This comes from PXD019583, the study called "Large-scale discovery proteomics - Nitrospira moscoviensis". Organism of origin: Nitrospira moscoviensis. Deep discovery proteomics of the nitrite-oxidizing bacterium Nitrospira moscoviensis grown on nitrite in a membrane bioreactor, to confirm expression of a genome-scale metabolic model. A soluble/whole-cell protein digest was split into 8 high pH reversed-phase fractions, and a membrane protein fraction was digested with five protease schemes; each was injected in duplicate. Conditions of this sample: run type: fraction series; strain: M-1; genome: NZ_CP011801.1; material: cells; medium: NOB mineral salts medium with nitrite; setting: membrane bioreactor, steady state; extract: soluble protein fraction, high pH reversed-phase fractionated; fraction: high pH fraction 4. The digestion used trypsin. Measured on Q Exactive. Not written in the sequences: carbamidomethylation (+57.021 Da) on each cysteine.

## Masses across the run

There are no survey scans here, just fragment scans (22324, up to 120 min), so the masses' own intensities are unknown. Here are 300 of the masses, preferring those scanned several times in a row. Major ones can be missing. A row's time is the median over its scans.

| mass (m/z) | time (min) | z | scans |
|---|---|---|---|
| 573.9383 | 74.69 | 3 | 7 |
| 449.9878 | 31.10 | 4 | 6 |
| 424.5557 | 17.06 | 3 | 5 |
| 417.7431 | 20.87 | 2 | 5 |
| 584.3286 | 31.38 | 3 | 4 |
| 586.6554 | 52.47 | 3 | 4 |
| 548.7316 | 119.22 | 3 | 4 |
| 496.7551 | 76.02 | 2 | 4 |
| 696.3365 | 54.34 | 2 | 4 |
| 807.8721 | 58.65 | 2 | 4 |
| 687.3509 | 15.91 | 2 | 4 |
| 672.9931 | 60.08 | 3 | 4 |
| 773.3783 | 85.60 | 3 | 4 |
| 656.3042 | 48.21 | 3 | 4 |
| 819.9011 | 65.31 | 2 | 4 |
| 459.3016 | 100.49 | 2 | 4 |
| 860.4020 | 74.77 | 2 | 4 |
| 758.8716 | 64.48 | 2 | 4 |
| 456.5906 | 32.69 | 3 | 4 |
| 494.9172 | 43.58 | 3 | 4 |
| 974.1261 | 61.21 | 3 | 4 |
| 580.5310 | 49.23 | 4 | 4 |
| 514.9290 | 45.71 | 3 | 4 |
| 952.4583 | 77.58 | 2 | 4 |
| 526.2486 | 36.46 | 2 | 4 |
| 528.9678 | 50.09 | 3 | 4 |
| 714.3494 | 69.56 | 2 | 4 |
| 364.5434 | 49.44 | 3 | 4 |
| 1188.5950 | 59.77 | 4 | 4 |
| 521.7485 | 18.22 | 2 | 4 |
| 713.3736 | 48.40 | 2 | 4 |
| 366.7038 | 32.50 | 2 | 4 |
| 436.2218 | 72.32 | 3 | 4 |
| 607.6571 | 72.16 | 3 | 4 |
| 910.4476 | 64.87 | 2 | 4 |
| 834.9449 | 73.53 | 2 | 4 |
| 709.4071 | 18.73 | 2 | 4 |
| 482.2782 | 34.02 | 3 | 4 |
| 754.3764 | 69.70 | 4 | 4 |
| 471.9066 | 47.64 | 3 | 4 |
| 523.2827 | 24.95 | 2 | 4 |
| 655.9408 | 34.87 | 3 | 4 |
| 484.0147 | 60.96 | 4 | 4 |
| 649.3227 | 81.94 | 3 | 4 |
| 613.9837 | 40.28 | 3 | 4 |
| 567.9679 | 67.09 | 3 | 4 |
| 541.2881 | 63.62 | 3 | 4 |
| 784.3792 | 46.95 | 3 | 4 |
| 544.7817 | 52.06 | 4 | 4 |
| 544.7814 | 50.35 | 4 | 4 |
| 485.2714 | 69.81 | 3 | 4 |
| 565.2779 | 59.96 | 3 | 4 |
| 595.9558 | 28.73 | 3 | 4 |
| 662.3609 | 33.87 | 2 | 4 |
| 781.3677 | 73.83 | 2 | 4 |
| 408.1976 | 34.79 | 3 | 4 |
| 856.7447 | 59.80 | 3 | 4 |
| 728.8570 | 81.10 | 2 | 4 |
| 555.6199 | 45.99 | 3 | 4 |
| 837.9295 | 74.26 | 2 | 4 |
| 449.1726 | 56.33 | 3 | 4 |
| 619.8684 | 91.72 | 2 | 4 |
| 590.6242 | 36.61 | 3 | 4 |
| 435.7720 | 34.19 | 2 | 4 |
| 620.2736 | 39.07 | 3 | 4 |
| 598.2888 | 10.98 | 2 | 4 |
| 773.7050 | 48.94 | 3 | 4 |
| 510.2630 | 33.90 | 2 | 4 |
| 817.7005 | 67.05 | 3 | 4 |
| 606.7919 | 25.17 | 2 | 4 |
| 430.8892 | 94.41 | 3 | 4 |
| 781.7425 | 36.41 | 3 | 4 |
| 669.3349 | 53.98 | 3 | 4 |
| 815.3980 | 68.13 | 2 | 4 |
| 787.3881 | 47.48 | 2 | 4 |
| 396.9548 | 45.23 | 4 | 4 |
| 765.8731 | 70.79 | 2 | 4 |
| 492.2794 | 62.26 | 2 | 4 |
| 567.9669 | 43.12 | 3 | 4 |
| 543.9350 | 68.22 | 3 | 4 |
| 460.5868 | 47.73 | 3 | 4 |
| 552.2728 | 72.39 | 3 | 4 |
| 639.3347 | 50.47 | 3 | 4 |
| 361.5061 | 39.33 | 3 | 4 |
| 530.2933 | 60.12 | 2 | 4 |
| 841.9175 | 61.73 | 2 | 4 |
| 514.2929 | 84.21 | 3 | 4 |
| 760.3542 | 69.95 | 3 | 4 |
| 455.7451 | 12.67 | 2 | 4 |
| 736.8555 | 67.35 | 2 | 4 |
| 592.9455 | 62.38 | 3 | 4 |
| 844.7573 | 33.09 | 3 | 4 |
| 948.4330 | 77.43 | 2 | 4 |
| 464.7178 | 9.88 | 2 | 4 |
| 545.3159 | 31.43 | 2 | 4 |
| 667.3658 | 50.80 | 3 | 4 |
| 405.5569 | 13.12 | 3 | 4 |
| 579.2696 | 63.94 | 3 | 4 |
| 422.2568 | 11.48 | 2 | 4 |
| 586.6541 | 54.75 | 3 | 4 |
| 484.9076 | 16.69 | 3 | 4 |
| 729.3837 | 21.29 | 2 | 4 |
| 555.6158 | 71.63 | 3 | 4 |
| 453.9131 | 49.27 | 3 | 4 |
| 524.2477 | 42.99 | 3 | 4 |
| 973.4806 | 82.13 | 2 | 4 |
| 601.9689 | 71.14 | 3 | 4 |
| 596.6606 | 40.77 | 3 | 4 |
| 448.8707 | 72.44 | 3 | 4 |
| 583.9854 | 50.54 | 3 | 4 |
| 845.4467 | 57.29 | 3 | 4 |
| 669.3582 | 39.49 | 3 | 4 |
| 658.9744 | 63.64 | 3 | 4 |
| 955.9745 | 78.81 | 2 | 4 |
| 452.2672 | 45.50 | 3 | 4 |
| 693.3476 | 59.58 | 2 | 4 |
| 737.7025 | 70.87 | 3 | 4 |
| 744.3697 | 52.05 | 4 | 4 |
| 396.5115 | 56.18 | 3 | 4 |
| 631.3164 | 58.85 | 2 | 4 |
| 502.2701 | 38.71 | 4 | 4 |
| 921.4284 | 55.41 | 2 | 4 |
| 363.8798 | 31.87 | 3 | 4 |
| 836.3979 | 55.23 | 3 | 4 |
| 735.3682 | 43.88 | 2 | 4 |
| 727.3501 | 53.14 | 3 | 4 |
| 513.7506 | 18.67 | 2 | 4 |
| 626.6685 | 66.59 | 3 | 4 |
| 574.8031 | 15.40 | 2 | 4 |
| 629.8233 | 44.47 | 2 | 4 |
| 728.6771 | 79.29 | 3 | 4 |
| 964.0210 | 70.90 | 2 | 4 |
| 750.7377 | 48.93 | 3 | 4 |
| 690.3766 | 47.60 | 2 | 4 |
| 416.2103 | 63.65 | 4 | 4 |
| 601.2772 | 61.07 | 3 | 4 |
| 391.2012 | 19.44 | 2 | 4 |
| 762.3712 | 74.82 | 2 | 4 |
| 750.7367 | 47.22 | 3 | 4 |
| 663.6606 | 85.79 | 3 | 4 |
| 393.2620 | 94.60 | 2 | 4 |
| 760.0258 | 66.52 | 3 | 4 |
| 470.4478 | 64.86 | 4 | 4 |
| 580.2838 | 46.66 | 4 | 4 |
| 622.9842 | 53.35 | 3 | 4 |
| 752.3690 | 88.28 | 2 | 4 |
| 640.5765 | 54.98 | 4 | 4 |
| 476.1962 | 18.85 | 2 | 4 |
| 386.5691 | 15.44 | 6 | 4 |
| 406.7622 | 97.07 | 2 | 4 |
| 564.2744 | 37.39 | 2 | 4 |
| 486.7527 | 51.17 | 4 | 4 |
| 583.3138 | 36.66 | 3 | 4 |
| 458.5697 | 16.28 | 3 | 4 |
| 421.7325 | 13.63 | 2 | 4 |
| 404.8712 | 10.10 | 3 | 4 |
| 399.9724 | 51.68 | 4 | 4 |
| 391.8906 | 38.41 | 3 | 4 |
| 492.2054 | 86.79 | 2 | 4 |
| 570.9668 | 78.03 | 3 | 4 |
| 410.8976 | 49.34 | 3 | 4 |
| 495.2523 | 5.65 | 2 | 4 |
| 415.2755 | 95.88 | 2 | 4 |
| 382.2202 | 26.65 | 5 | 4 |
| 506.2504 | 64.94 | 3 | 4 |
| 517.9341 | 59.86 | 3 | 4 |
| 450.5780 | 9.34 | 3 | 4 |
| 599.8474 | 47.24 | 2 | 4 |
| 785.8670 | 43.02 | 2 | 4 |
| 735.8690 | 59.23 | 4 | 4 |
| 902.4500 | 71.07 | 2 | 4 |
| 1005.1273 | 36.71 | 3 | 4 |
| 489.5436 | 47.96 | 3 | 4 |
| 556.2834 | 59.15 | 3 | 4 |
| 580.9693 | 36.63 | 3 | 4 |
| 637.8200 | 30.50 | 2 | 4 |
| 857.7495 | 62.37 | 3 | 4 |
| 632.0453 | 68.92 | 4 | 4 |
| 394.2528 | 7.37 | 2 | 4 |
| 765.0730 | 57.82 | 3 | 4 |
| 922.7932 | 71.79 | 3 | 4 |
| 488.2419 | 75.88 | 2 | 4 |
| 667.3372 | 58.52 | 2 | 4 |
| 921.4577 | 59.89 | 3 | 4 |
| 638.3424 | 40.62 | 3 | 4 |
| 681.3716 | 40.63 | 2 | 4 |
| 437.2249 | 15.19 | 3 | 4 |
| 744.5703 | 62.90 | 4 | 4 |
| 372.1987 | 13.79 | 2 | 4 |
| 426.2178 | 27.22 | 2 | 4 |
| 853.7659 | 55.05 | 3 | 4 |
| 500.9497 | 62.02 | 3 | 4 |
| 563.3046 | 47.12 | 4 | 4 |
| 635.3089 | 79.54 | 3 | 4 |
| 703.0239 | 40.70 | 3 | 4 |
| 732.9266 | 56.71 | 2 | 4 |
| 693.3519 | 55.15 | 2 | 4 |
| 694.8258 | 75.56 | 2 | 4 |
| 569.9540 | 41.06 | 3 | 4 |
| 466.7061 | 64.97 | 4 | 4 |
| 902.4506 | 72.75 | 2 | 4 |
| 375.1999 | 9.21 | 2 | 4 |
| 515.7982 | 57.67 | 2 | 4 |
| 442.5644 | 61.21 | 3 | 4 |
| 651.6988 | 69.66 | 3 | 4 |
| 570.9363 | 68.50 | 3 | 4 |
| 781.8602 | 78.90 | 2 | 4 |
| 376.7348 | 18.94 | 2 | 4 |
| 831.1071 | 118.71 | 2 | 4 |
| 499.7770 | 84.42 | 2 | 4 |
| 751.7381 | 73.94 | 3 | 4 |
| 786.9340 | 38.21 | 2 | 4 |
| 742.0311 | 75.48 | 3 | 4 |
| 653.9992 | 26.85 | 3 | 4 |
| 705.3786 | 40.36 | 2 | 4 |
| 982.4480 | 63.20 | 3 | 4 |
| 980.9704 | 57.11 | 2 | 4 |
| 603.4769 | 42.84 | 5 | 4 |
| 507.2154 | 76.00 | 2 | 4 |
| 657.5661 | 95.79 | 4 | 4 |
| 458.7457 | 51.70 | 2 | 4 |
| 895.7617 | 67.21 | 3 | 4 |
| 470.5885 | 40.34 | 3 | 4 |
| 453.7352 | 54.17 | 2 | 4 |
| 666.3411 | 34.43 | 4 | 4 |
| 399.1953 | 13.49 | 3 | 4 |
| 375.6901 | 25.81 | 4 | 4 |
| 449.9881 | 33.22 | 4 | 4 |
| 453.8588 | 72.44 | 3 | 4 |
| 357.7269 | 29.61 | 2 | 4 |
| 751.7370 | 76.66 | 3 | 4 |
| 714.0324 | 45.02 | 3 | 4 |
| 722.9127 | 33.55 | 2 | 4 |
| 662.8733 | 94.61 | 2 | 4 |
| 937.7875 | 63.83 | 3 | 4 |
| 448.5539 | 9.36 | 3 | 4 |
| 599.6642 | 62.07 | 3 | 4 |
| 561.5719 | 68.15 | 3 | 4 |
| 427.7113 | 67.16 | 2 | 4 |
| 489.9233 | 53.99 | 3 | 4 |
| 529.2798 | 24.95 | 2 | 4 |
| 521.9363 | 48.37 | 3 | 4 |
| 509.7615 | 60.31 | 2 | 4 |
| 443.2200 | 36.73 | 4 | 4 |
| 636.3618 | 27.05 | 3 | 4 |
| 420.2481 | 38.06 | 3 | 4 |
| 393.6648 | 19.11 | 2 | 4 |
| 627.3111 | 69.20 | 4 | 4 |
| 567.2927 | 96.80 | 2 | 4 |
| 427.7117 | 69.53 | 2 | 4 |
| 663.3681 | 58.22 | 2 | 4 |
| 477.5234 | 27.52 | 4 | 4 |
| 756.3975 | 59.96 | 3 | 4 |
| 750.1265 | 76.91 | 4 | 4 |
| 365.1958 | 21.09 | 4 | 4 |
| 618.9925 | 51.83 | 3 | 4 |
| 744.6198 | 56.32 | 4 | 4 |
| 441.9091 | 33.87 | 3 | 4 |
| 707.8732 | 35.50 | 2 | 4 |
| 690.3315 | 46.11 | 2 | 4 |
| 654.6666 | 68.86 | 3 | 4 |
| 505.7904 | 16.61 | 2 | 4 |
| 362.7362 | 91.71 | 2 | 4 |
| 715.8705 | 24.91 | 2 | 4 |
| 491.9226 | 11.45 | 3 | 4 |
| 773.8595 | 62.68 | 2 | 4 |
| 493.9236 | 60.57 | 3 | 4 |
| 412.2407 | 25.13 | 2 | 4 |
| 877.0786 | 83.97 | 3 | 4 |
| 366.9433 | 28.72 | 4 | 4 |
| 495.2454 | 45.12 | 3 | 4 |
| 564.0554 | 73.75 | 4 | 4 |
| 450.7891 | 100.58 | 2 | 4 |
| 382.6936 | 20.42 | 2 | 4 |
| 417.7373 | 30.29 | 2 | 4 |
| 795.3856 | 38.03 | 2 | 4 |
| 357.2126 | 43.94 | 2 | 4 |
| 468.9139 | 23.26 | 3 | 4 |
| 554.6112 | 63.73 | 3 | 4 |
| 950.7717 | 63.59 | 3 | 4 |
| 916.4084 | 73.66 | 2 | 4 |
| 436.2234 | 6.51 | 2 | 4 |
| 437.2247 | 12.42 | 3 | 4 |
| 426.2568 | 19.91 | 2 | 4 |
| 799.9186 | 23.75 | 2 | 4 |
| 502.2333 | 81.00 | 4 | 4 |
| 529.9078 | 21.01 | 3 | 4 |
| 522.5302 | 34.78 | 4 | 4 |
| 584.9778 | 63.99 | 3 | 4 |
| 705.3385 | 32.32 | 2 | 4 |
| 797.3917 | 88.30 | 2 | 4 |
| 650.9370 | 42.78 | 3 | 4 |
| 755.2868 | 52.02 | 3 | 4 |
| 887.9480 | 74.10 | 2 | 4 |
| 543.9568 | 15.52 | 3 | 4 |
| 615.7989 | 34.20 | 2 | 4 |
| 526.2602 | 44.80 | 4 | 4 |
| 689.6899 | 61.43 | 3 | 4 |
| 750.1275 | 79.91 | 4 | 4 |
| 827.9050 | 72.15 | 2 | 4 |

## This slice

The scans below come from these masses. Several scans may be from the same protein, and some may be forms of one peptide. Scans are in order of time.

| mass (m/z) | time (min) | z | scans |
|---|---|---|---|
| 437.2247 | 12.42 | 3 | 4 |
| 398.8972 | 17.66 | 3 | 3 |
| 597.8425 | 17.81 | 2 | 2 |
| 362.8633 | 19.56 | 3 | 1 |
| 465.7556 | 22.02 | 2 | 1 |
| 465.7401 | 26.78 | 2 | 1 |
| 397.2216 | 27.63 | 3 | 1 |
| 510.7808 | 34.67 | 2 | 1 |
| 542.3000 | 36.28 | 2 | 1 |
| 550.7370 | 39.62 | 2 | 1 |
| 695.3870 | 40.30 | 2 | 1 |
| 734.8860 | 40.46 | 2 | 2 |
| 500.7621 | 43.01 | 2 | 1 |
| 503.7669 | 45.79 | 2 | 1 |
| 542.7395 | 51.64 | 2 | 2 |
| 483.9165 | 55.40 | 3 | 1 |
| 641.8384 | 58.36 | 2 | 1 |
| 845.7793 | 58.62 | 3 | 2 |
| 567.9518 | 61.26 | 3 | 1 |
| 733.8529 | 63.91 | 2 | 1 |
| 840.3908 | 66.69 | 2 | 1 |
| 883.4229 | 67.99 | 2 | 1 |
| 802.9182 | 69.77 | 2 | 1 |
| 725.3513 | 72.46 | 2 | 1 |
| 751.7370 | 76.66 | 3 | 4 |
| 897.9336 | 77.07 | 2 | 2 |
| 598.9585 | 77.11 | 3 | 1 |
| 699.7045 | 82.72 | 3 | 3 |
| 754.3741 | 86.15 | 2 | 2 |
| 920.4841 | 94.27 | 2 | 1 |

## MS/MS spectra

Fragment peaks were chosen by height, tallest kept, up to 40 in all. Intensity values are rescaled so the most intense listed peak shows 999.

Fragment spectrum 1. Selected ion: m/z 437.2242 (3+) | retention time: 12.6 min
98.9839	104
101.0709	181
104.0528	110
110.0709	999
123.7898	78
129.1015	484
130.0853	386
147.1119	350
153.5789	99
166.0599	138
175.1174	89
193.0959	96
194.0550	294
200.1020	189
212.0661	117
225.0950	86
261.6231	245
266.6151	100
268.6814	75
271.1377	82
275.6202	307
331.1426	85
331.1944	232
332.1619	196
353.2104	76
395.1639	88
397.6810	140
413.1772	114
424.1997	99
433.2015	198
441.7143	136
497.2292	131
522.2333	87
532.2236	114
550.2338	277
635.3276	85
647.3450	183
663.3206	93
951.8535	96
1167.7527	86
Best match: HSSTHIMAQAVK 99%
Protein: Threonine--tRNA ligase (thrS, A0A0K2G831)
Marked peaks: 110.0709 imm H; 129.1015 y1-H2O; 130.0853 y1-NH3; 147.1119 y1; 275.6202 b5²⁺; 550.2338 b5; 433.2015 b8²⁺; 332.1619 b6²⁺; 200.1020 AQ internal; 647.3450 y6; 101.0709 imm Q; 397.6810 b7²⁺; 497.2292 b9²⁺; 413.1772 b4; 532.2236 b5-H2O; 104.0528 imm M; 266.6151 b5-H2O²⁺; 424.1997 b8-H2O²⁺; 663.3206 b6; 395.1639 b4-H2O; 225.0950 b2; 331.1426 MAQ internal; 271.1377 AQA internal

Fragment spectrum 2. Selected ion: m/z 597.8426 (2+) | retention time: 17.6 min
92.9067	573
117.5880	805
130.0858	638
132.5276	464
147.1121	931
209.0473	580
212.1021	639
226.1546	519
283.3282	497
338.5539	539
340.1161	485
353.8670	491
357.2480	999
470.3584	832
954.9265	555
Best match: NPSVNTPKPIK 90%
Protein: Putative Monoheme cytochrome c (NITMOv2_0733, A0A0K2G8I5)
Marked peaks: 357.2480 y3; 147.1121 y1; 212.1021 b2; 130.0858 y1-NH3

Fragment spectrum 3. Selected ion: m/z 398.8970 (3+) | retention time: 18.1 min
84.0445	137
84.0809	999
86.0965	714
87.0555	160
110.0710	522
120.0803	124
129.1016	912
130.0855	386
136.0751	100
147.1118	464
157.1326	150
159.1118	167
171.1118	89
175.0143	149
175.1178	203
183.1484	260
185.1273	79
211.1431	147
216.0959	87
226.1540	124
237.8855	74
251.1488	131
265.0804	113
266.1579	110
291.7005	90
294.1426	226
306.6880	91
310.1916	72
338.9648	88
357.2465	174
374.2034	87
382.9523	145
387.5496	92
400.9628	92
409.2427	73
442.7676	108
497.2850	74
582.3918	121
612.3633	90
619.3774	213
Best match: NPSVNTPKPIK 90%
Protein: Putative Monoheme cytochrome c (NITMOv2_0733, A0A0K2G8I5)
Marked peaks: 84.0809 imm K-NH3; 129.1016 y1-H2O; 86.0965 imm L/I; 147.1118 y1; 130.0855 y1-NH3; 357.2465 y3; 87.0555 a1; 582.3918 y5; 291.7005 y5²⁺

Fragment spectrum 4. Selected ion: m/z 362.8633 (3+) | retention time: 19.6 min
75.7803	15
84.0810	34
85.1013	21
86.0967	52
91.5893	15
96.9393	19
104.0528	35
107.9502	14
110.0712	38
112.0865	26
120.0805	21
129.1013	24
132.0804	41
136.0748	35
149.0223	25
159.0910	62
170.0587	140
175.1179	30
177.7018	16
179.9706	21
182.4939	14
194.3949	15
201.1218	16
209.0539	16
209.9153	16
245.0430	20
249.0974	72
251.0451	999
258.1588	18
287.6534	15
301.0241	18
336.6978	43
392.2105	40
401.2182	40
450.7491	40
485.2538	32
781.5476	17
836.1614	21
Best match: WVEAVGNRR 90%
Protein: Putative Proteasome, alpha subunit (NITMOv2_0804, A0A0K2G8P9)
Marked peaks: 159.0910 imm W; 336.6978 y6²⁺; 450.7491 y8²⁺; 401.2182 y7²⁺; 392.2105 y7-H2O²⁺; 485.2538 y4-NH3; 175.1179 y1; 112.0865 imm R-NH3; 258.1588 a2

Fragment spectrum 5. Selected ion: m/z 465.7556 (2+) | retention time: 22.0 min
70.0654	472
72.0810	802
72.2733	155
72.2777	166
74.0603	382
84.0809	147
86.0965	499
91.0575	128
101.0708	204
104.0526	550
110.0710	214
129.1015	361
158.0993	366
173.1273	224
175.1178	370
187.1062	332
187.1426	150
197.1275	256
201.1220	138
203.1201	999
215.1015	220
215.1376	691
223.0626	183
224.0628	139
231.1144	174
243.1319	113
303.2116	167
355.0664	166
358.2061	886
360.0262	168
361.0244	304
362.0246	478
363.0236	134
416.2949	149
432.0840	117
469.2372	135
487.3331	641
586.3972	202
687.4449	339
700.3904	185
Best match: MVTIQPGGK 90%
Protein: Uncharacterized protein (NITMOv2_3658, A0A0K2GGG6)
Marked peaks: 203.1201 a2; 358.2061 y4; 72.0810 imm V; 215.1376 TI internal; 104.0526 imm M; 86.0965 imm L/I; 70.0654 imm P; 74.0603 imm T; 129.1015 y1-H2O; 187.1062 y2-NH3; 197.1275 TI-H2O internal; 173.1273 VT-CO internal; 101.0708 imm Q; 700.3904 y7; 231.1144 b2; 187.1426 TI-CO internal; 84.0809 imm K-NH3; 201.1220 VT internal; 469.2372 y5-NH3

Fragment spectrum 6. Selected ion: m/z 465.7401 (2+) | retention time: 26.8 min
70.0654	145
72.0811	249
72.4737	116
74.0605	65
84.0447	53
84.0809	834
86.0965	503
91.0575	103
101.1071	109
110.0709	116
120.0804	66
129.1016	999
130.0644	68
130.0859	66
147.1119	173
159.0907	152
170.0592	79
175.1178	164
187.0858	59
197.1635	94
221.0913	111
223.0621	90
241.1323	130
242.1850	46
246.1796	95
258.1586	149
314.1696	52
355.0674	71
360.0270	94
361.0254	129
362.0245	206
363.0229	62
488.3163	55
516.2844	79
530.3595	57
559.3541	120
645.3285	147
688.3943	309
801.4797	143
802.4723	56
Best match: WVEAVGNR 70% or anything else 30%
Protein: Putative Proteasome, alpha subunit (NITMOv2_0804, A0A0K2G8P9), if the peptide is right
Marked peaks: 72.0811 imm V; 175.1178 y1; 159.0907 imm W; 258.1586 a2; 645.3285 y6; 516.2844 y5; 84.0447 imm E-H2O; 314.1696 y6-H2O²⁺

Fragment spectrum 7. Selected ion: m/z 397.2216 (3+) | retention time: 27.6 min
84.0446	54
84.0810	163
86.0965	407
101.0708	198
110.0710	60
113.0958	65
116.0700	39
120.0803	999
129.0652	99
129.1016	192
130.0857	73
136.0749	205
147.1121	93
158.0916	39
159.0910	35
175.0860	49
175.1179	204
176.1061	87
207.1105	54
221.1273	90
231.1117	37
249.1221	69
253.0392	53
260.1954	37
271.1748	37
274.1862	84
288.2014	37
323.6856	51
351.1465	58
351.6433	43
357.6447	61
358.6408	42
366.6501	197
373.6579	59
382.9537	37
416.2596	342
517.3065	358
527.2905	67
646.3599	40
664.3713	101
Best match: KAAESSLSQLR 40% or anything else 60%
Protein: Peptidoglycan-binding lipoprotein, OmpA family (Modular protein) (NITMOv2_1352, A0A0K2GA06), if the peptide is right
Marked peaks: 86.0965 imm L/I; 416.2596 y3; 175.1179 y1; 101.0708 imm Q; 84.0810 imm K-NH3; 84.0446 imm E-H2O; 158.0916 y1-NH3; 288.2014 y2; 271.1748 b3

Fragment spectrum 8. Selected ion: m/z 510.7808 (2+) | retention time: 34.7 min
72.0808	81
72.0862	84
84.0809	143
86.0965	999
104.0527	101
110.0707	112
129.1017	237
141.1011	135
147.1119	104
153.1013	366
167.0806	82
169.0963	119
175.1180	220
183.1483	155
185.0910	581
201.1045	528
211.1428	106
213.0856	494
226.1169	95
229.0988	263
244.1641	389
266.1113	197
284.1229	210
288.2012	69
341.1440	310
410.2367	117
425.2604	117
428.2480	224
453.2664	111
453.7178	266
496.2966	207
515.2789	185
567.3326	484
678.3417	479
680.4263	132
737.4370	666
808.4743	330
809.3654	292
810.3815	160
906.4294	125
Best match: DPAGLAAHLR 99%
Protein: Putative Proteasome, alpha subunit (NITMOv2_0804, A0A0K2G8P9)
Marked peaks: 86.0965 imm L/I; 737.4370 y7; 185.0910 a2; 213.0856 b2; 567.3326 y5; 808.4743 y8; 341.1440 b4; 175.1180 y1; 284.1229 b3; 496.2966 y4; 266.1113 b3-H2O; 141.1011 PA-CO internal; 169.0963 PA internal; 410.2367 PAGLA internal; 425.2604 y3; 110.0707 imm H; 453.2664 y9²⁺; 226.1169 PAG internal; 288.2012 y2
Likely also present: IPMYSPSPK [z=2] - 147.1119 y1; 211.1428 b2; 244.1641 y2; 428.2480 y4; 515.2789 y5; 678.3417 y6; 906.4294 y8

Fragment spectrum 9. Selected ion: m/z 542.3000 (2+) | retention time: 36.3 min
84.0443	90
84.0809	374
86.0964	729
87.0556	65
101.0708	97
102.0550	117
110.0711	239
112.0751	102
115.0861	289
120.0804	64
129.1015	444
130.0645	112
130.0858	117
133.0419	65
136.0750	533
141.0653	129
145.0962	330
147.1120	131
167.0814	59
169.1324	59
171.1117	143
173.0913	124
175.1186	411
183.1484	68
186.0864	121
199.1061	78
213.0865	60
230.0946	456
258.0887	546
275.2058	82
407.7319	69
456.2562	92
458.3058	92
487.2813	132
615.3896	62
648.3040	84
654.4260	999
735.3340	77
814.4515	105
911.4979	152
Best match: TAPCPVLAVR 99%
Protein: Putative Universal stress protein (NITMOv2_3828, A0A0K2GHW2)
Marked peaks: 654.4260 y6; 86.0964 imm L/I; 175.1186 y1; 145.0962 a2; 911.4979 y8; 173.0913 b2; 814.4515 y7; 456.2562 y8²⁺; 458.3058 y4; 407.7319 y7²⁺; 133.0419 imm C(cam)

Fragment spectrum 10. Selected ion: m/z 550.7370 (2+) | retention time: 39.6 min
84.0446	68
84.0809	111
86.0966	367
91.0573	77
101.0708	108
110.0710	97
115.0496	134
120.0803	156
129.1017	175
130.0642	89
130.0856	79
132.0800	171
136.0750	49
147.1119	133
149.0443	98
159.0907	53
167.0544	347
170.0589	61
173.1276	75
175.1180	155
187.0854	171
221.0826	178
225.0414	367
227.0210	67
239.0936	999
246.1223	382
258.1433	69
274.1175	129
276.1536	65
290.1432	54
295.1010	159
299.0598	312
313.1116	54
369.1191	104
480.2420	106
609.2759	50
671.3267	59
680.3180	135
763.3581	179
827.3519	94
Best match: SWM(+15.99)AEGFEK 99%
Protein: Putative Monoheme cytochrome c (NITMOv2_0733, A0A0K2G8I5)
Marked peaks: 246.1223 a2; 763.3581 y7-CH4SO; 129.1017 y1-H2O; 120.0803 imm F; 680.3180 y6; 147.1119 y1; 274.1175 b2; 84.0809 imm K-NH3; 480.2420 y4; 827.3519 y7; 130.0856 y1-NH3; 258.1433 y2-H2O; 84.0446 imm E-H2O; 276.1536 y2; 159.0907 imm W; 609.2759 y5

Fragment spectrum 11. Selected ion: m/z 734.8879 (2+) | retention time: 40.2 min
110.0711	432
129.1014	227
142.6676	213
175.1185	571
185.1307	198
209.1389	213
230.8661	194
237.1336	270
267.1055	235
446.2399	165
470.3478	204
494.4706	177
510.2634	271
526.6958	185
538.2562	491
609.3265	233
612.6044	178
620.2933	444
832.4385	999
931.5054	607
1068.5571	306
Best match: TGLEHVVLGSTAER 90%
Protein: Putative Universal stress protein (NITMOv2_3828, A0A0K2GHW2)
Marked peaks: 832.4385 y8; 931.5054 y9; 175.1185 y1; 538.2562 b5; 620.2933 y6; 110.0711 imm H; 1068.5571 y10; 510.2634 a5; 237.1336 HV internal; 267.1055 EH internal; 209.1389 HV-CO internal

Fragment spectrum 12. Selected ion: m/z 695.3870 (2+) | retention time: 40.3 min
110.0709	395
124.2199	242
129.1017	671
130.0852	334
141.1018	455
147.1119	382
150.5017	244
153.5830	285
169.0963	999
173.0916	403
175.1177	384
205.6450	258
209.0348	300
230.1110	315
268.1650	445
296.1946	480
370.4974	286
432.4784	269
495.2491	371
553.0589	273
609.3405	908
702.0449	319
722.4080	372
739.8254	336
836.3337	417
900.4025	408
Best match: ATPAVLDKVYQGK 90%
Protein: Putative Quinol-cytochrome c reductase, FeS subunit, modulated with PRC-barrel (Modular protein) (NITMOv2_0734, A0A0K2G8A8)
Marked peaks: 609.3405 y11²⁺; 129.1017 y1-H2O; 173.0916 b2; 147.1119 y1; 722.4080 y6; 495.2491 y4; 130.0852 y1-NH3

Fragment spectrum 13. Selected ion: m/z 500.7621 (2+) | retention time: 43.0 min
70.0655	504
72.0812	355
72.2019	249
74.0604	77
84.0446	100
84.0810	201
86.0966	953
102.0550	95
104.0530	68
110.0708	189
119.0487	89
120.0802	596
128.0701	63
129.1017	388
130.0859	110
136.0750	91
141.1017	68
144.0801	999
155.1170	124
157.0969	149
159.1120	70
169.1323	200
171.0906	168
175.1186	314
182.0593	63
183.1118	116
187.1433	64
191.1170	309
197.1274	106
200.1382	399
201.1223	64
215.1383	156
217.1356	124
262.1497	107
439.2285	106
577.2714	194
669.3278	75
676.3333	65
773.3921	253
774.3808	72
Best match: NLPVWESR 99%
Protein: Putative 2-hydroxy-6-ketonona-2,4-dienedioate hydrolase (NITMOv2_1094, A0A0K2G9B0)
Marked peaks: 86.0966 imm L/I; 70.0655 imm P; 200.1382 a2; 72.0812 imm V; 175.1186 y1; 773.3921 y6; 577.2714 y4; 262.1497 y2; 84.0446 imm E-H2O; 102.0550 imm E; 676.3333 y5

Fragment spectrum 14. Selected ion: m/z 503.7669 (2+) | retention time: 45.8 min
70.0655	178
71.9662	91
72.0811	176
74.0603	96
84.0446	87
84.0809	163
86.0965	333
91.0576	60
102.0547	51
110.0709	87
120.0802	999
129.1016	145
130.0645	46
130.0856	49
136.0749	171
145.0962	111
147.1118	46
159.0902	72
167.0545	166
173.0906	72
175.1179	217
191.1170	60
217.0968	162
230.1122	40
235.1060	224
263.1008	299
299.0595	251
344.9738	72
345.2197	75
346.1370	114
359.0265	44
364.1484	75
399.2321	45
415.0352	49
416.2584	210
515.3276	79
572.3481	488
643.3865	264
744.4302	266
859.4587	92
Best match: FDTAGVAGLR 99%
Protein: Putative Pytoene desaturase (NITMOv2_1425, A0A0K2GB88)
Marked peaks: 120.0802 imm F; 572.3481 y6; 86.0965 imm L/I; 263.1008 b2; 744.4302 y8; 643.3865 y7; 235.1060 a2; 175.1179 y1; 416.2584 y4; 72.0811 imm V; 346.1370 b3-H2O; 145.0962 TA-CO internal; 74.0603 imm T; 859.4587 y9; 515.3276 y5; 345.2197 y3; 364.1484 b3; 173.0906 TA internal; 399.2321 y4-NH3; 230.1122 TAG internal

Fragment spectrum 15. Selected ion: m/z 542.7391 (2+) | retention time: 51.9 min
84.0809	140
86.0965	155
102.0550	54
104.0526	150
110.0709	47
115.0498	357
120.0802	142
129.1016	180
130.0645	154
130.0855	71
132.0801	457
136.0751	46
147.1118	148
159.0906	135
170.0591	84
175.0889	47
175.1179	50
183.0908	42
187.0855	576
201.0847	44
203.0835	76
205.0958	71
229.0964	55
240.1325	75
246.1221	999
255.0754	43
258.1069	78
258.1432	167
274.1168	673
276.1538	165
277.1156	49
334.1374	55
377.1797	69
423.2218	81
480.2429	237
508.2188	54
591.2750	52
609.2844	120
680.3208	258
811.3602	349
Relative to scan 10, the neutral mass is about 16.00 Da lighter. Recurring here: scan 10's b2, y1, y2, y4, y5 and y6. Moved by the same mass: that scan's y7 to 811.3602.
Best match: SWMAEGFEK 99%
Protein: Putative Monoheme cytochrome c (NITMOv2_0733, A0A0K2G8I5)
Marked peaks: 246.1221 a2; 274.1168 b2; 811.3602 y7; 680.3208 y6; 480.2429 y4; 129.1016 y1-H2O; 258.1432 y2-H2O; 276.1538 y2; 104.0526 imm M; 147.1118 y1; 120.0802 imm F; 84.0809 imm K-NH3; 159.0906 imm W; 609.2844 y5; 423.2218 y3; 258.1069 AEG internal; 203.0835 MA internal; 130.0855 y1-NH3; 205.0958 GF internal; 334.1374 EGF internal; 102.0550 imm E; 591.2750 y5-H2O; 277.1156 FE internal; 175.0889 MA-CO internal; 201.0847 AE internal

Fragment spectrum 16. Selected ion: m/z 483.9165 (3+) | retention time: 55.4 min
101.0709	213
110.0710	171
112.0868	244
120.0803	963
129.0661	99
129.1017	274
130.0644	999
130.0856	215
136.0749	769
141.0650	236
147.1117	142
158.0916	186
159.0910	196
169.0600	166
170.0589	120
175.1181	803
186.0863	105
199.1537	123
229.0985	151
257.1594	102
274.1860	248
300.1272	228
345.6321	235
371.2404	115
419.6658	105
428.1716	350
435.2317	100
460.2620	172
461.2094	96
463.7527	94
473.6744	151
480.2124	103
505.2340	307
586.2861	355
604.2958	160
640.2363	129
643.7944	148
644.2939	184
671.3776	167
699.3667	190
Best match: DRGIGSLFVTNDR 90%
Protein: CBS domain-containing protein (NITMOv2_1775, A0A0K2GB69)
Marked peaks: 120.0803 imm F; 175.1181 y1; 586.2861 b6; 505.2340 y4; 112.0868 imm R-NH3; 699.3667 b7; 158.0916 y1-NH3; 671.3776 a7; 604.2958 y5

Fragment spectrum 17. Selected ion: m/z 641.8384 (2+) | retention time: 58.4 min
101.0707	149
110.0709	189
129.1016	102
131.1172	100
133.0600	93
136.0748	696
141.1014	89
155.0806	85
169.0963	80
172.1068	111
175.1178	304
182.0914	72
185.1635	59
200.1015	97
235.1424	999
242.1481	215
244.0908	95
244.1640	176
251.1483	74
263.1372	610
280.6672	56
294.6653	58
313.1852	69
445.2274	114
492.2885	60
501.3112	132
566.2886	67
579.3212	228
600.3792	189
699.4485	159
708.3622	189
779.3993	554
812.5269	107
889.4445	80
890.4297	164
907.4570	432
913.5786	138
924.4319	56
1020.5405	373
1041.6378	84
Best match: YVIQAESGFIR 99%
Protein: DUF192 domain-containing protein (NITMOv2_4489, A0A0K2GIS7)
Marked peaks: 235.1424 a2; 136.0748 imm Y; 263.1372 b2; 779.3993 y7; 907.4570 y8; 1020.5405 y9; 175.1178 y1; 579.3212 y5; 242.1481 IQ internal; 708.3622 y6; 890.4297 y8-NH3; 101.0707 imm Q; 445.2274 y8-H2O²⁺; 172.1068 QA-CO internal; 200.1015 QA internal; 889.4445 y8-H2O; 313.1852 IQA internal; 492.2885 y4

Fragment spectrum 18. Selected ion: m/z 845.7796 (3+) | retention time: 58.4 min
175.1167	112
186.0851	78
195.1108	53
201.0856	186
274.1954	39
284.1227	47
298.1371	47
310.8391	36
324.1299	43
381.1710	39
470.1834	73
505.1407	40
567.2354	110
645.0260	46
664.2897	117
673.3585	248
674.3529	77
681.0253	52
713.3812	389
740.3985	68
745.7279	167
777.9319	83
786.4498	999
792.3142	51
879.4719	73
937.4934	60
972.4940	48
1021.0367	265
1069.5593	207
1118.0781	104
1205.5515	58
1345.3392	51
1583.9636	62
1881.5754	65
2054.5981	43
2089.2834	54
Best match: no peptide assigned

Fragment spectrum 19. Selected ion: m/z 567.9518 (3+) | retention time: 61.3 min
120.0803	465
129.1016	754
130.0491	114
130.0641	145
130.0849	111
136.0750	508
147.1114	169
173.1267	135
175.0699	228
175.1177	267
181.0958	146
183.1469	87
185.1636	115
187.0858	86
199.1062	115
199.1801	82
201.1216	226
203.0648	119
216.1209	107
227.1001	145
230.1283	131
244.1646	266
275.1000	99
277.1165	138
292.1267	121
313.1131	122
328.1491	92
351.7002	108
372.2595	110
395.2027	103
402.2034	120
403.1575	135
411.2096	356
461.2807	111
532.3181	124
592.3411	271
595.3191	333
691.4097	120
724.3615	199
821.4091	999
Best match: DSQYQFELVGYKPK 90%
Protein: Putative Cytochrome c biogenesis protein, ResB-like (NITMOv2_0705, A0A0K2G842)
Marked peaks: 129.1016 y1-H2O; 136.0750 imm Y; 120.0803 imm F; 592.3411 y5; 244.1646 y2; 175.0699 a2; 147.1114 y1; 313.1131 b3-H2O; 691.4097 y6; 203.0648 b2; 130.0849 y1-NH3; 372.2595 y3
Likely also present: LSLPETVYGR [z=2] - 175.1177 y1; 201.1216 b2; 395.2027 y3; 595.3191 y5; 724.3615 y6; 821.4091 y7

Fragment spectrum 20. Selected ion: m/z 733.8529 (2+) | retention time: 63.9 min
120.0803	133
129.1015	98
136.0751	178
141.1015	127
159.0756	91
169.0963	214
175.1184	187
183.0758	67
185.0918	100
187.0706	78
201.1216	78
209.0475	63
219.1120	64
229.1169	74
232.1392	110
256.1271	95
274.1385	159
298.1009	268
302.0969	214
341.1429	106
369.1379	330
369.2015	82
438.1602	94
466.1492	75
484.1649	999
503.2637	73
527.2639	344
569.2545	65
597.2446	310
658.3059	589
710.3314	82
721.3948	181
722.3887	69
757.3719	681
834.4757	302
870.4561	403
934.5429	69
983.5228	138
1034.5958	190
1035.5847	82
Best match: (-17.03)-QADADLLVMGTHGR 99%
Protein: Putative Universal stress protein (NITMOv2_3828, A0A0K2GHW2)
Marked peaks: 484.1649 b5; 757.3719 y7; 658.3059 y6; 870.4561 y8; 527.2639 y5; 369.1379 b4; 597.2446 b6; 298.1009 b3; 302.0969 DAD internal; 175.1184 y1; 232.1392 y2; 341.1429 a4; 159.0756 GT internal; 710.3314 b7; 369.2015 y3; 187.0706 AD internal; 201.1216 DL-CO internal; 466.1492 b5-H2O; 229.1169 DL internal; 183.0758 b2; 569.2545 a6

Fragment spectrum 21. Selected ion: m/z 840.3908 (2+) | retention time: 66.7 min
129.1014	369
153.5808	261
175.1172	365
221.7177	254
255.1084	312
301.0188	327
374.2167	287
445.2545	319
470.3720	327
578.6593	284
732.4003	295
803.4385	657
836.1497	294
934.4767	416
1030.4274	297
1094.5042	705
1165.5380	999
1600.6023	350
Best match: GGASLEACMASSIAQAR 99%
Protein: Putative 3-hydroxyisobutyrate dehydrogenase (NITMOv2_2331, A0A0K2GCR0)
Marked peaks: 1165.5380 y11; 1094.5042 y10; 803.4385 y8; 934.4767 y9; 175.1172 y1; 445.2545 y4; 255.1084 b4-H2O; 732.4003 y7; 374.2167 y3

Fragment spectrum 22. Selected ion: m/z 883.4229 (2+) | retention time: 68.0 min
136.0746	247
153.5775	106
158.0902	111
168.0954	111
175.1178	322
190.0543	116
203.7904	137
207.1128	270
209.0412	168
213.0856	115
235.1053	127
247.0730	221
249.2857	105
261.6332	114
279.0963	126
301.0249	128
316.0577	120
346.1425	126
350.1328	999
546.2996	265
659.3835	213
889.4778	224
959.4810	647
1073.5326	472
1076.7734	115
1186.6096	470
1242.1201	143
Best match: AYDMVLNGNEIGGGSIR 99%
Protein: Aspartate--tRNA(Asp/Asn) ligase (aspS, A0A0K2GA72)
Marked peaks: 350.1328 b3; 959.4810 y10; 1073.5326 y11; 1186.6096 y12; 175.1178 y1; 207.1128 a2; 546.2996 y6; 136.0746 imm Y; 247.0730 DM internal; 659.3835 y7; 235.1053 b2; 346.1425 DMV internal; 279.0963 YD internal; 158.0902 y1-NH3

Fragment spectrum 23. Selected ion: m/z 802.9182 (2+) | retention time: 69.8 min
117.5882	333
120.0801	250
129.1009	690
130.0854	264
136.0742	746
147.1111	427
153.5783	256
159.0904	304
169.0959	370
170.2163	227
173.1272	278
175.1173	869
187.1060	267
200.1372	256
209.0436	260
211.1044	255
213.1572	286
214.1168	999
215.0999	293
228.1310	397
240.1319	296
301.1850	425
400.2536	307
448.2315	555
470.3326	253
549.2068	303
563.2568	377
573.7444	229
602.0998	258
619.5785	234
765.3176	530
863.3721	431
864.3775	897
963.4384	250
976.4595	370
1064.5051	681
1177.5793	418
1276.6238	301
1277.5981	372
Best match: ASGIVITVVSDDAAMR 99%
Protein: Putative 3-hydroxyisobutyrate dehydrogenase (NITMOv2_2331, A0A0K2GCR0)
Marked peaks: 864.3775 y8; 175.1173 y1; 1064.5051 y10; 448.2315 y4; 765.3176 y7; 1177.5793 y11; 563.2568 y5; 1276.6238 y12; 963.4384 y9

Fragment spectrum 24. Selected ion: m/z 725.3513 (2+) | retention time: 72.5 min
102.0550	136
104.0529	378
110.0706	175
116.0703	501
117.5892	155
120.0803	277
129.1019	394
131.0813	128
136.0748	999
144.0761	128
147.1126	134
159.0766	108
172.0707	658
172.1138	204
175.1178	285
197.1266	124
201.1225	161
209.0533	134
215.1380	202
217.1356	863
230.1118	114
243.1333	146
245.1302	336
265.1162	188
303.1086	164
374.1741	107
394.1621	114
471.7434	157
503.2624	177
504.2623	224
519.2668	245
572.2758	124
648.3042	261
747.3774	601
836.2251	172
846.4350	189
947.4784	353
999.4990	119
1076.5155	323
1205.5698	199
Best match: MLEETVVEAICR 99%
Protein: Putative Pytoene desaturase (NITMOv2_1425, A0A0K2GB88)
Marked peaks: 217.1356 a2; 747.3774 y6; 104.0529 imm M; 947.4784 y8; 245.1302 b2; 1076.5155 y9; 175.1178 y1; 648.3042 y5; 519.2668 y4; 1205.5698 y10; 846.4350 y7; 102.0550 imm E; 374.1741 b3

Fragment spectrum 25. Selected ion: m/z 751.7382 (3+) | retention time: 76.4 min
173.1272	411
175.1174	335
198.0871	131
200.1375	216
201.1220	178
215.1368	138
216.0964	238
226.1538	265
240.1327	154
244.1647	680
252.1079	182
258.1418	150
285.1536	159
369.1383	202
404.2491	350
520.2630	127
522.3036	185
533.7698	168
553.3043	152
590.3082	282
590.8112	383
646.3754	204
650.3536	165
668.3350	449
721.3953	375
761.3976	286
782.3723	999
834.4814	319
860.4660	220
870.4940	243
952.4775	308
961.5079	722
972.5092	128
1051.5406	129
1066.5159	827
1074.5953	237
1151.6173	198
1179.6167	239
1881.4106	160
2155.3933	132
Best match: RGPELDNIGNLLTVDEIKEK 99%
Protein: Putative Monoheme cytochrome c (NITMOv2_0733, A0A0K2G8I5)
Marked peaks: 782.3723 b7; 1066.5159 b10; 961.5079 y8; 668.3350 b6; 173.1272 TV-CO internal; 590.8112 b11²⁺ 13C; 404.2491 y3; 952.4775 b9; 761.3976 y6; 590.3082 b11²⁺; 1179.6167 b11; 1074.5953 y9; 860.4660 y7; 646.3754 y5; 201.1220 TV internal; 533.7698 b10²⁺; 285.1536 NIG internal; 553.3043 b5; 258.1418 y2-H2O; 215.1368 LT internal

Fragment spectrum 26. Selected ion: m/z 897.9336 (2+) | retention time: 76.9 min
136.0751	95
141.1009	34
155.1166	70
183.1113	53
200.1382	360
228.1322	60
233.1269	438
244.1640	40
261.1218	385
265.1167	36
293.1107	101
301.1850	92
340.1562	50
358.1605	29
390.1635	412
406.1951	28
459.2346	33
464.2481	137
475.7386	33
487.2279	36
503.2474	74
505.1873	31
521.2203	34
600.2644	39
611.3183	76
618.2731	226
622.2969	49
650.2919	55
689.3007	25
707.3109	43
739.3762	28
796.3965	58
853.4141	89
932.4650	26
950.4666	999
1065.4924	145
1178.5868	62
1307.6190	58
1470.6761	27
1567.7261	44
Best match: NIPYELDPGGGAFYGPK 99%
Protein: Threonine--tRNA ligase (thrS, A0A0K2G831)
Marked peaks: 950.4666 y10; 233.1269 PY-CO internal; 390.1635 PYE internal; 261.1218 PY internal; 200.1382 a2; 618.2731 PYELD internal; 1065.4924 y11; 464.2481 y4; 293.1107 YE internal; 136.0751 imm Y; 301.1850 y3; 853.4141 y9; 611.3183 y5; 503.2474 IPYE internal; 1178.5868 y12; 228.1322 b2; 1307.6190 y13; 796.3965 y8; 1567.7261 y15; 244.1640 y2; 600.2644 b5-NH3; 487.2279 PGGGAF internal; 265.1167 YE-CO internal; 521.2203 YELD internal; 475.7386 y10²⁺; 358.1605 ELD internal; 739.3762 y7; 406.1951 YEL internal; 1470.6761 y14

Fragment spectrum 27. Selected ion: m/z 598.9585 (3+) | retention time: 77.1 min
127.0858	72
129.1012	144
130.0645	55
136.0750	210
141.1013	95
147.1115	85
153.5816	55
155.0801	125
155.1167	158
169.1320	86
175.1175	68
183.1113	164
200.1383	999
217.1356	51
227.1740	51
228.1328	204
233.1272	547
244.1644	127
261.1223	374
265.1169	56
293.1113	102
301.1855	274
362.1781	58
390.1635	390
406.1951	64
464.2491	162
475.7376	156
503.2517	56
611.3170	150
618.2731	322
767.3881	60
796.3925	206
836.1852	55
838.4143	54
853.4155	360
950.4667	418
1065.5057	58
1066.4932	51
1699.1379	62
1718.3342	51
The same neutral mass as scan 26, at another charge and at about the same time. The peaks in common include that scan's y2, y3, y4, y5, y8, y9, y10 and y10²⁺.
Best match: NIPYELDPGGGAFYGPK 99%
Protein: Threonine--tRNA ligase (thrS, A0A0K2G831)
Marked peaks: 200.1383 a2; 233.1272 PY-CO internal; 950.4667 y10; 390.1635 PYE internal; 261.1223 PY internal; 853.4155 y9; 618.2731 PYELD internal; 301.1855 y3; 136.0750 imm Y; 796.3925 y8; 228.1328 b2; 464.2491 y4; 475.7376 y10²⁺; 611.3170 y5; 129.1012 y1-H2O; 244.1644 y2; 155.0801 PG internal; 293.1113 YE internal; 147.1115 y1; 127.0858 PG-CO internal; 406.1951 YEL internal; 265.1169 YE-CO internal

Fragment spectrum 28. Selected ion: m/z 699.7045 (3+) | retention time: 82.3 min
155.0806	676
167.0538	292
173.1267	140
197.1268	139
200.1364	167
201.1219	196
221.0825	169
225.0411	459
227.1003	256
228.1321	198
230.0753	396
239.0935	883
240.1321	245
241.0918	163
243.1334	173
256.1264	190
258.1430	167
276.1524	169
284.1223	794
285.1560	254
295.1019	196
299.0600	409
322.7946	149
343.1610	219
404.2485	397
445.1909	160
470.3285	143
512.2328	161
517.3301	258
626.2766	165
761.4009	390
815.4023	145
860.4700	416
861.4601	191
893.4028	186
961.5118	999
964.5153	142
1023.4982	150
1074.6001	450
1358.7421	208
Relative to scan 25, this peptide measures about 156.10 Da lighter. The peaks in common include scan 25's y3, y6, y7, y8 and y9. Shifted by that mass: scan 25's b6 to 512.2328 (b5 here), b7 to 626.2766 (b6 here), b11 to 1023.4982 (b10 here).
Best match: GPELDNIGNLLTVDEIKEK 99%
Protein: Putative Monoheme cytochrome c (NITMOv2_0733, A0A0K2G8I5)
Marked peaks: 961.5118 y8; 284.1223 b3; 155.0806 b2; 1074.6001 y9; 860.4700 y7; 404.2485 y3; 230.0753 DN internal; 761.4009 y6; 517.3301 y4; 227.1003 PE internal; 285.1560 NIG internal; 343.1610 LDN internal; 1358.7421 y12; 228.1321 NI internal; 201.1219 TV internal; 256.1264 a3; 893.4028 b9-NH3; 243.1334 EL internal; 276.1524 y2; 258.1430 y2-H2O; 200.1364 NI-CO internal; 626.2766 b6; 512.2328 b5; 445.1909 TVDE internal; 1023.4982 b10; 173.1267 TV-CO internal

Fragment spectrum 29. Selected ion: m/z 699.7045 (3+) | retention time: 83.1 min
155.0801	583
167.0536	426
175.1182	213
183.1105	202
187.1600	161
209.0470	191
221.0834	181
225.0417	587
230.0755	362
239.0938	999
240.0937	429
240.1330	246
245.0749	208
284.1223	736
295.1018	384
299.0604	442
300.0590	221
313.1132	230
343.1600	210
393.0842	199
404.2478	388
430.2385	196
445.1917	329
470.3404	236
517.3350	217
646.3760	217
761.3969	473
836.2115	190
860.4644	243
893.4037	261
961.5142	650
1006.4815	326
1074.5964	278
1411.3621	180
The same precursor as scan 28. The peaks in common include that scan's b2, b3, y3, y4, y6, y7, y8 and y9.
Best match: GPELDNIGNLLTVDEIKEK 99%
Protein: Putative Monoheme cytochrome c (NITMOv2_0733, A0A0K2G8I5)
Marked peaks: 284.1223 b3; 961.5142 y8; 155.0801 b2; 761.3969 y6; 404.2478 y3; 445.1917 TVDE internal; 1006.4815 b10-NH3; 1074.5964 y9; 893.4037 b9-NH3; 860.4644 y7; 517.3350 y4; 646.3760 y5; 343.1600 LDN internal

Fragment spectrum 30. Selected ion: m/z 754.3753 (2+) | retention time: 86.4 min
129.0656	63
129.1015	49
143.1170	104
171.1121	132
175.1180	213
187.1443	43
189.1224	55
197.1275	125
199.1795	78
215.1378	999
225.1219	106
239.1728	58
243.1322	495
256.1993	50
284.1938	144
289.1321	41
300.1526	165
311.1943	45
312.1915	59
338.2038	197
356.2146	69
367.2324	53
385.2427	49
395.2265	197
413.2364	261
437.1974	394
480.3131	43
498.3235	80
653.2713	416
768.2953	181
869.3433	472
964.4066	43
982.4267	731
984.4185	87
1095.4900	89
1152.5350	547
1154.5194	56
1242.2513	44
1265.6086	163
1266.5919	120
Best match: EIIGILTDTDMMR 99%
Protein: CBS domain-containing protein (NITMOv2_1775, A0A0K2GB69)
Marked peaks: 215.1378 a2; 982.4267 y8; 1152.5350 y10; 243.1322 b2; 869.3433 y7; 653.2713 y5; 437.1974 y3; 413.2364 b4; 175.1180 y1; 338.2038 b3-H2O; 395.2265 b4-H2O; 768.2953 y6; 1265.6086 y11; 284.1938 IIG internal; 171.1121 IG internal; 225.1219 b2-H2O; 143.1170 IG-CO internal; 356.2146 b3; 385.2427 a4; 289.1321 y2-NH3

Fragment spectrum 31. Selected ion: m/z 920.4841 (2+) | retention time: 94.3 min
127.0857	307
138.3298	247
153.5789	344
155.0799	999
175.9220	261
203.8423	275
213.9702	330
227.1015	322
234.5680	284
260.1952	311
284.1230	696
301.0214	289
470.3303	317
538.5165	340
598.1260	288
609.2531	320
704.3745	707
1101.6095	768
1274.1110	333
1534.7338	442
Compared with scan 28, the neutral mass is about 257.14 Da lighter. Recurring here: that scan's b2 and b3. Shifted by that mass: that scan's y4 to 260.1952 (y2 here), y8 to 704.3745 (y6 here), y12 to 1101.6095 (y10 here).
Best match: GPELDNIGNLLTVDEIK 90%
Protein: Putative Monoheme cytochrome c (NITMOv2_0733, A0A0K2G8I5)
Marked peaks: 155.0799 b2; 1101.6095 y10; 704.3745 y6; 284.1230 b3; 227.1015 PE internal; 609.2531 b6-NH3; 260.1952 y2; 127.0857 a2

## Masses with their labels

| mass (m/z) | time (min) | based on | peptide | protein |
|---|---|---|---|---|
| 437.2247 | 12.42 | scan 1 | HSSTHIMAQAVK | thrS |
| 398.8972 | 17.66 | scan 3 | NPSVNTPKPIK | Putative Monoheme cytochrome c (A0A0K2G8I5) |
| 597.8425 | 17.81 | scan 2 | NPSVNTPKPIK | Putative Monoheme cytochrome c (A0A0K2G8I5) |
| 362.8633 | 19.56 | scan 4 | WVEAVGNRR | Putative Proteasome, alpha subunit (A0A0K2G8P9) |
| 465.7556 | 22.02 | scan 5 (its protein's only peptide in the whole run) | MVTIQPGGK | Uncharacterized protein (A0A0K2GGG6) (rests on one peptide) |
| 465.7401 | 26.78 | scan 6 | WVEAVGNR (uncertain) | Putative Proteasome, alpha subunit (A0A0K2G8P9), if the peptide is right |
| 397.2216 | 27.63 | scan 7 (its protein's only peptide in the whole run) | KAAESSLSQLR (only a guess) | Peptidoglycan-binding lipoprotein, OmpA family (Modular protein) (A0A0K2GA06), if the peptide is right (rests on one peptide) |
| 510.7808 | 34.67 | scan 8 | DPAGLAAHLR | Putative Proteasome, alpha subunit (A0A0K2G8P9) |
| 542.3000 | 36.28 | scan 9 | TAPCPVLAVR | Putative Universal stress protein (A0A0K2GHW2) |
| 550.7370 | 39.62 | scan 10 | SWM(+15.99)AEGFEK | Putative Monoheme cytochrome c (A0A0K2G8I5) |
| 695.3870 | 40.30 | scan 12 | ATPAVLDKVYQGK | Putative Quinol-cytochrome c reductase, FeS subunit, modulated with PRC-barrel (Modular protein) (A0A0K2G8A8) |
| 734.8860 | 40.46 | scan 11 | TGLEHVVLGSTAER | Putative Universal stress protein (A0A0K2GHW2) |
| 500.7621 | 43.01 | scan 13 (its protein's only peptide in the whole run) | NLPVWESR | Putative 2-hydroxy-6-ketonona-2,4-dienedioate hydrolase (A0A0K2G9B0) (rests on one peptide) |
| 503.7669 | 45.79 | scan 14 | FDTAGVAGLR | Putative Pytoene desaturase (A0A0K2GB88) |
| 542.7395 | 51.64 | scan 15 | SWMAEGFEK | Putative Monoheme cytochrome c (A0A0K2G8I5) |
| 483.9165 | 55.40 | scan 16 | DRGIGSLFVTNDR | CBS domain-containing protein (A0A0K2GB69) |
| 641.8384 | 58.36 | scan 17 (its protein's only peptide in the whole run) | YVIQAESGFIR | DUF192 domain-containing protein (A0A0K2GIS7) (rests on one peptide) |
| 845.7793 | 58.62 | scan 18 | no label | - |
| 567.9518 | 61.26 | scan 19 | DSQYQFELVGYKPK | Putative Cytochrome c biogenesis protein, ResB-like (A0A0K2G842) |
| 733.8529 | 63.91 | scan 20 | (-17.03)-QADADLLVMGTHGR | Putative Universal stress protein (A0A0K2GHW2) |
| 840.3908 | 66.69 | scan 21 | GGASLEACMASSIAQAR | Putative 3-hydroxyisobutyrate dehydrogenase (A0A0K2GCR0) |
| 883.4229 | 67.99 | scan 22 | AYDMVLNGNEIGGGSIR | aspS |
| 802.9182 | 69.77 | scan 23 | ASGIVITVVSDDAAMR | Putative 3-hydroxyisobutyrate dehydrogenase (A0A0K2GCR0) |
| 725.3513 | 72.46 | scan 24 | MLEETVVEAICR | Putative Pytoene desaturase (A0A0K2GB88) |
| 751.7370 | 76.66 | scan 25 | RGPELDNIGNLLTVDEIKEK | Putative Monoheme cytochrome c (A0A0K2G8I5) |
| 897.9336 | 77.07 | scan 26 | NIPYELDPGGGAFYGPK | thrS |
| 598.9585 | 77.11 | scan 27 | NIPYELDPGGGAFYGPK | thrS |
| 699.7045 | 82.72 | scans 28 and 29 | GPELDNIGNLLTVDEIKEK | Putative Monoheme cytochrome c (A0A0K2G8I5) |
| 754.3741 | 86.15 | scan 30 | EIIGILTDTDMMR | CBS domain-containing protein (A0A0K2GB69) |
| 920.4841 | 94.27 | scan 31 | GPELDNIGNLLTVDEIK | Putative Monoheme cytochrome c (A0A0K2G8I5) |

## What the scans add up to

- Scans 1, 26 and 27: 2 peptides of Threonine--tRNA ligase (thrS, A0A0K2G831). These scans cover residues 72-83 and 449-465 of its 643 residues.
- Scans 2, 3, 10, 15, 25, 28, 29 and 31: 5 peptides of Putative Monoheme cytochrome c (NITMOv2_0733, A0A0K2G8I5). These scans cover residues 191-210, 216-224 and 256-266 of its 268 residues.
- Scans 4 and 8: 2 peptides of Putative Proteasome, alpha subunit (NITMOv2_0804, A0A0K2G8P9). These scans cover residues 8-16 and 218-227 of its 272 residues. Scan 6 may belong here too.
- Scans 9, 11 and 20: 3 peptides of Putative Universal stress protein (NITMOv2_3828, A0A0K2GHW2). These scans cover residues 117-130, 134-143 and 255-268 of its 321 residues.
- Scans 14 and 24: 2 peptides of Putative Pytoene desaturase (NITMOv2_1425, A0A0K2GB88). These scans cover residues 240-249 and 293-304 of its 441 residues.
- Scans 16 and 30: 2 peptides of CBS domain-containing protein (NITMOv2_1775, A0A0K2GB69). These scans cover residues 32-57 of its 130 residues.
- Scans 21 and 23: 2 peptides of Putative 3-hydroxyisobutyrate dehydrogenase (NITMOv2_2331, A0A0K2GCR0). These scans cover residues 61-76 and 118-134 of its 296 residues.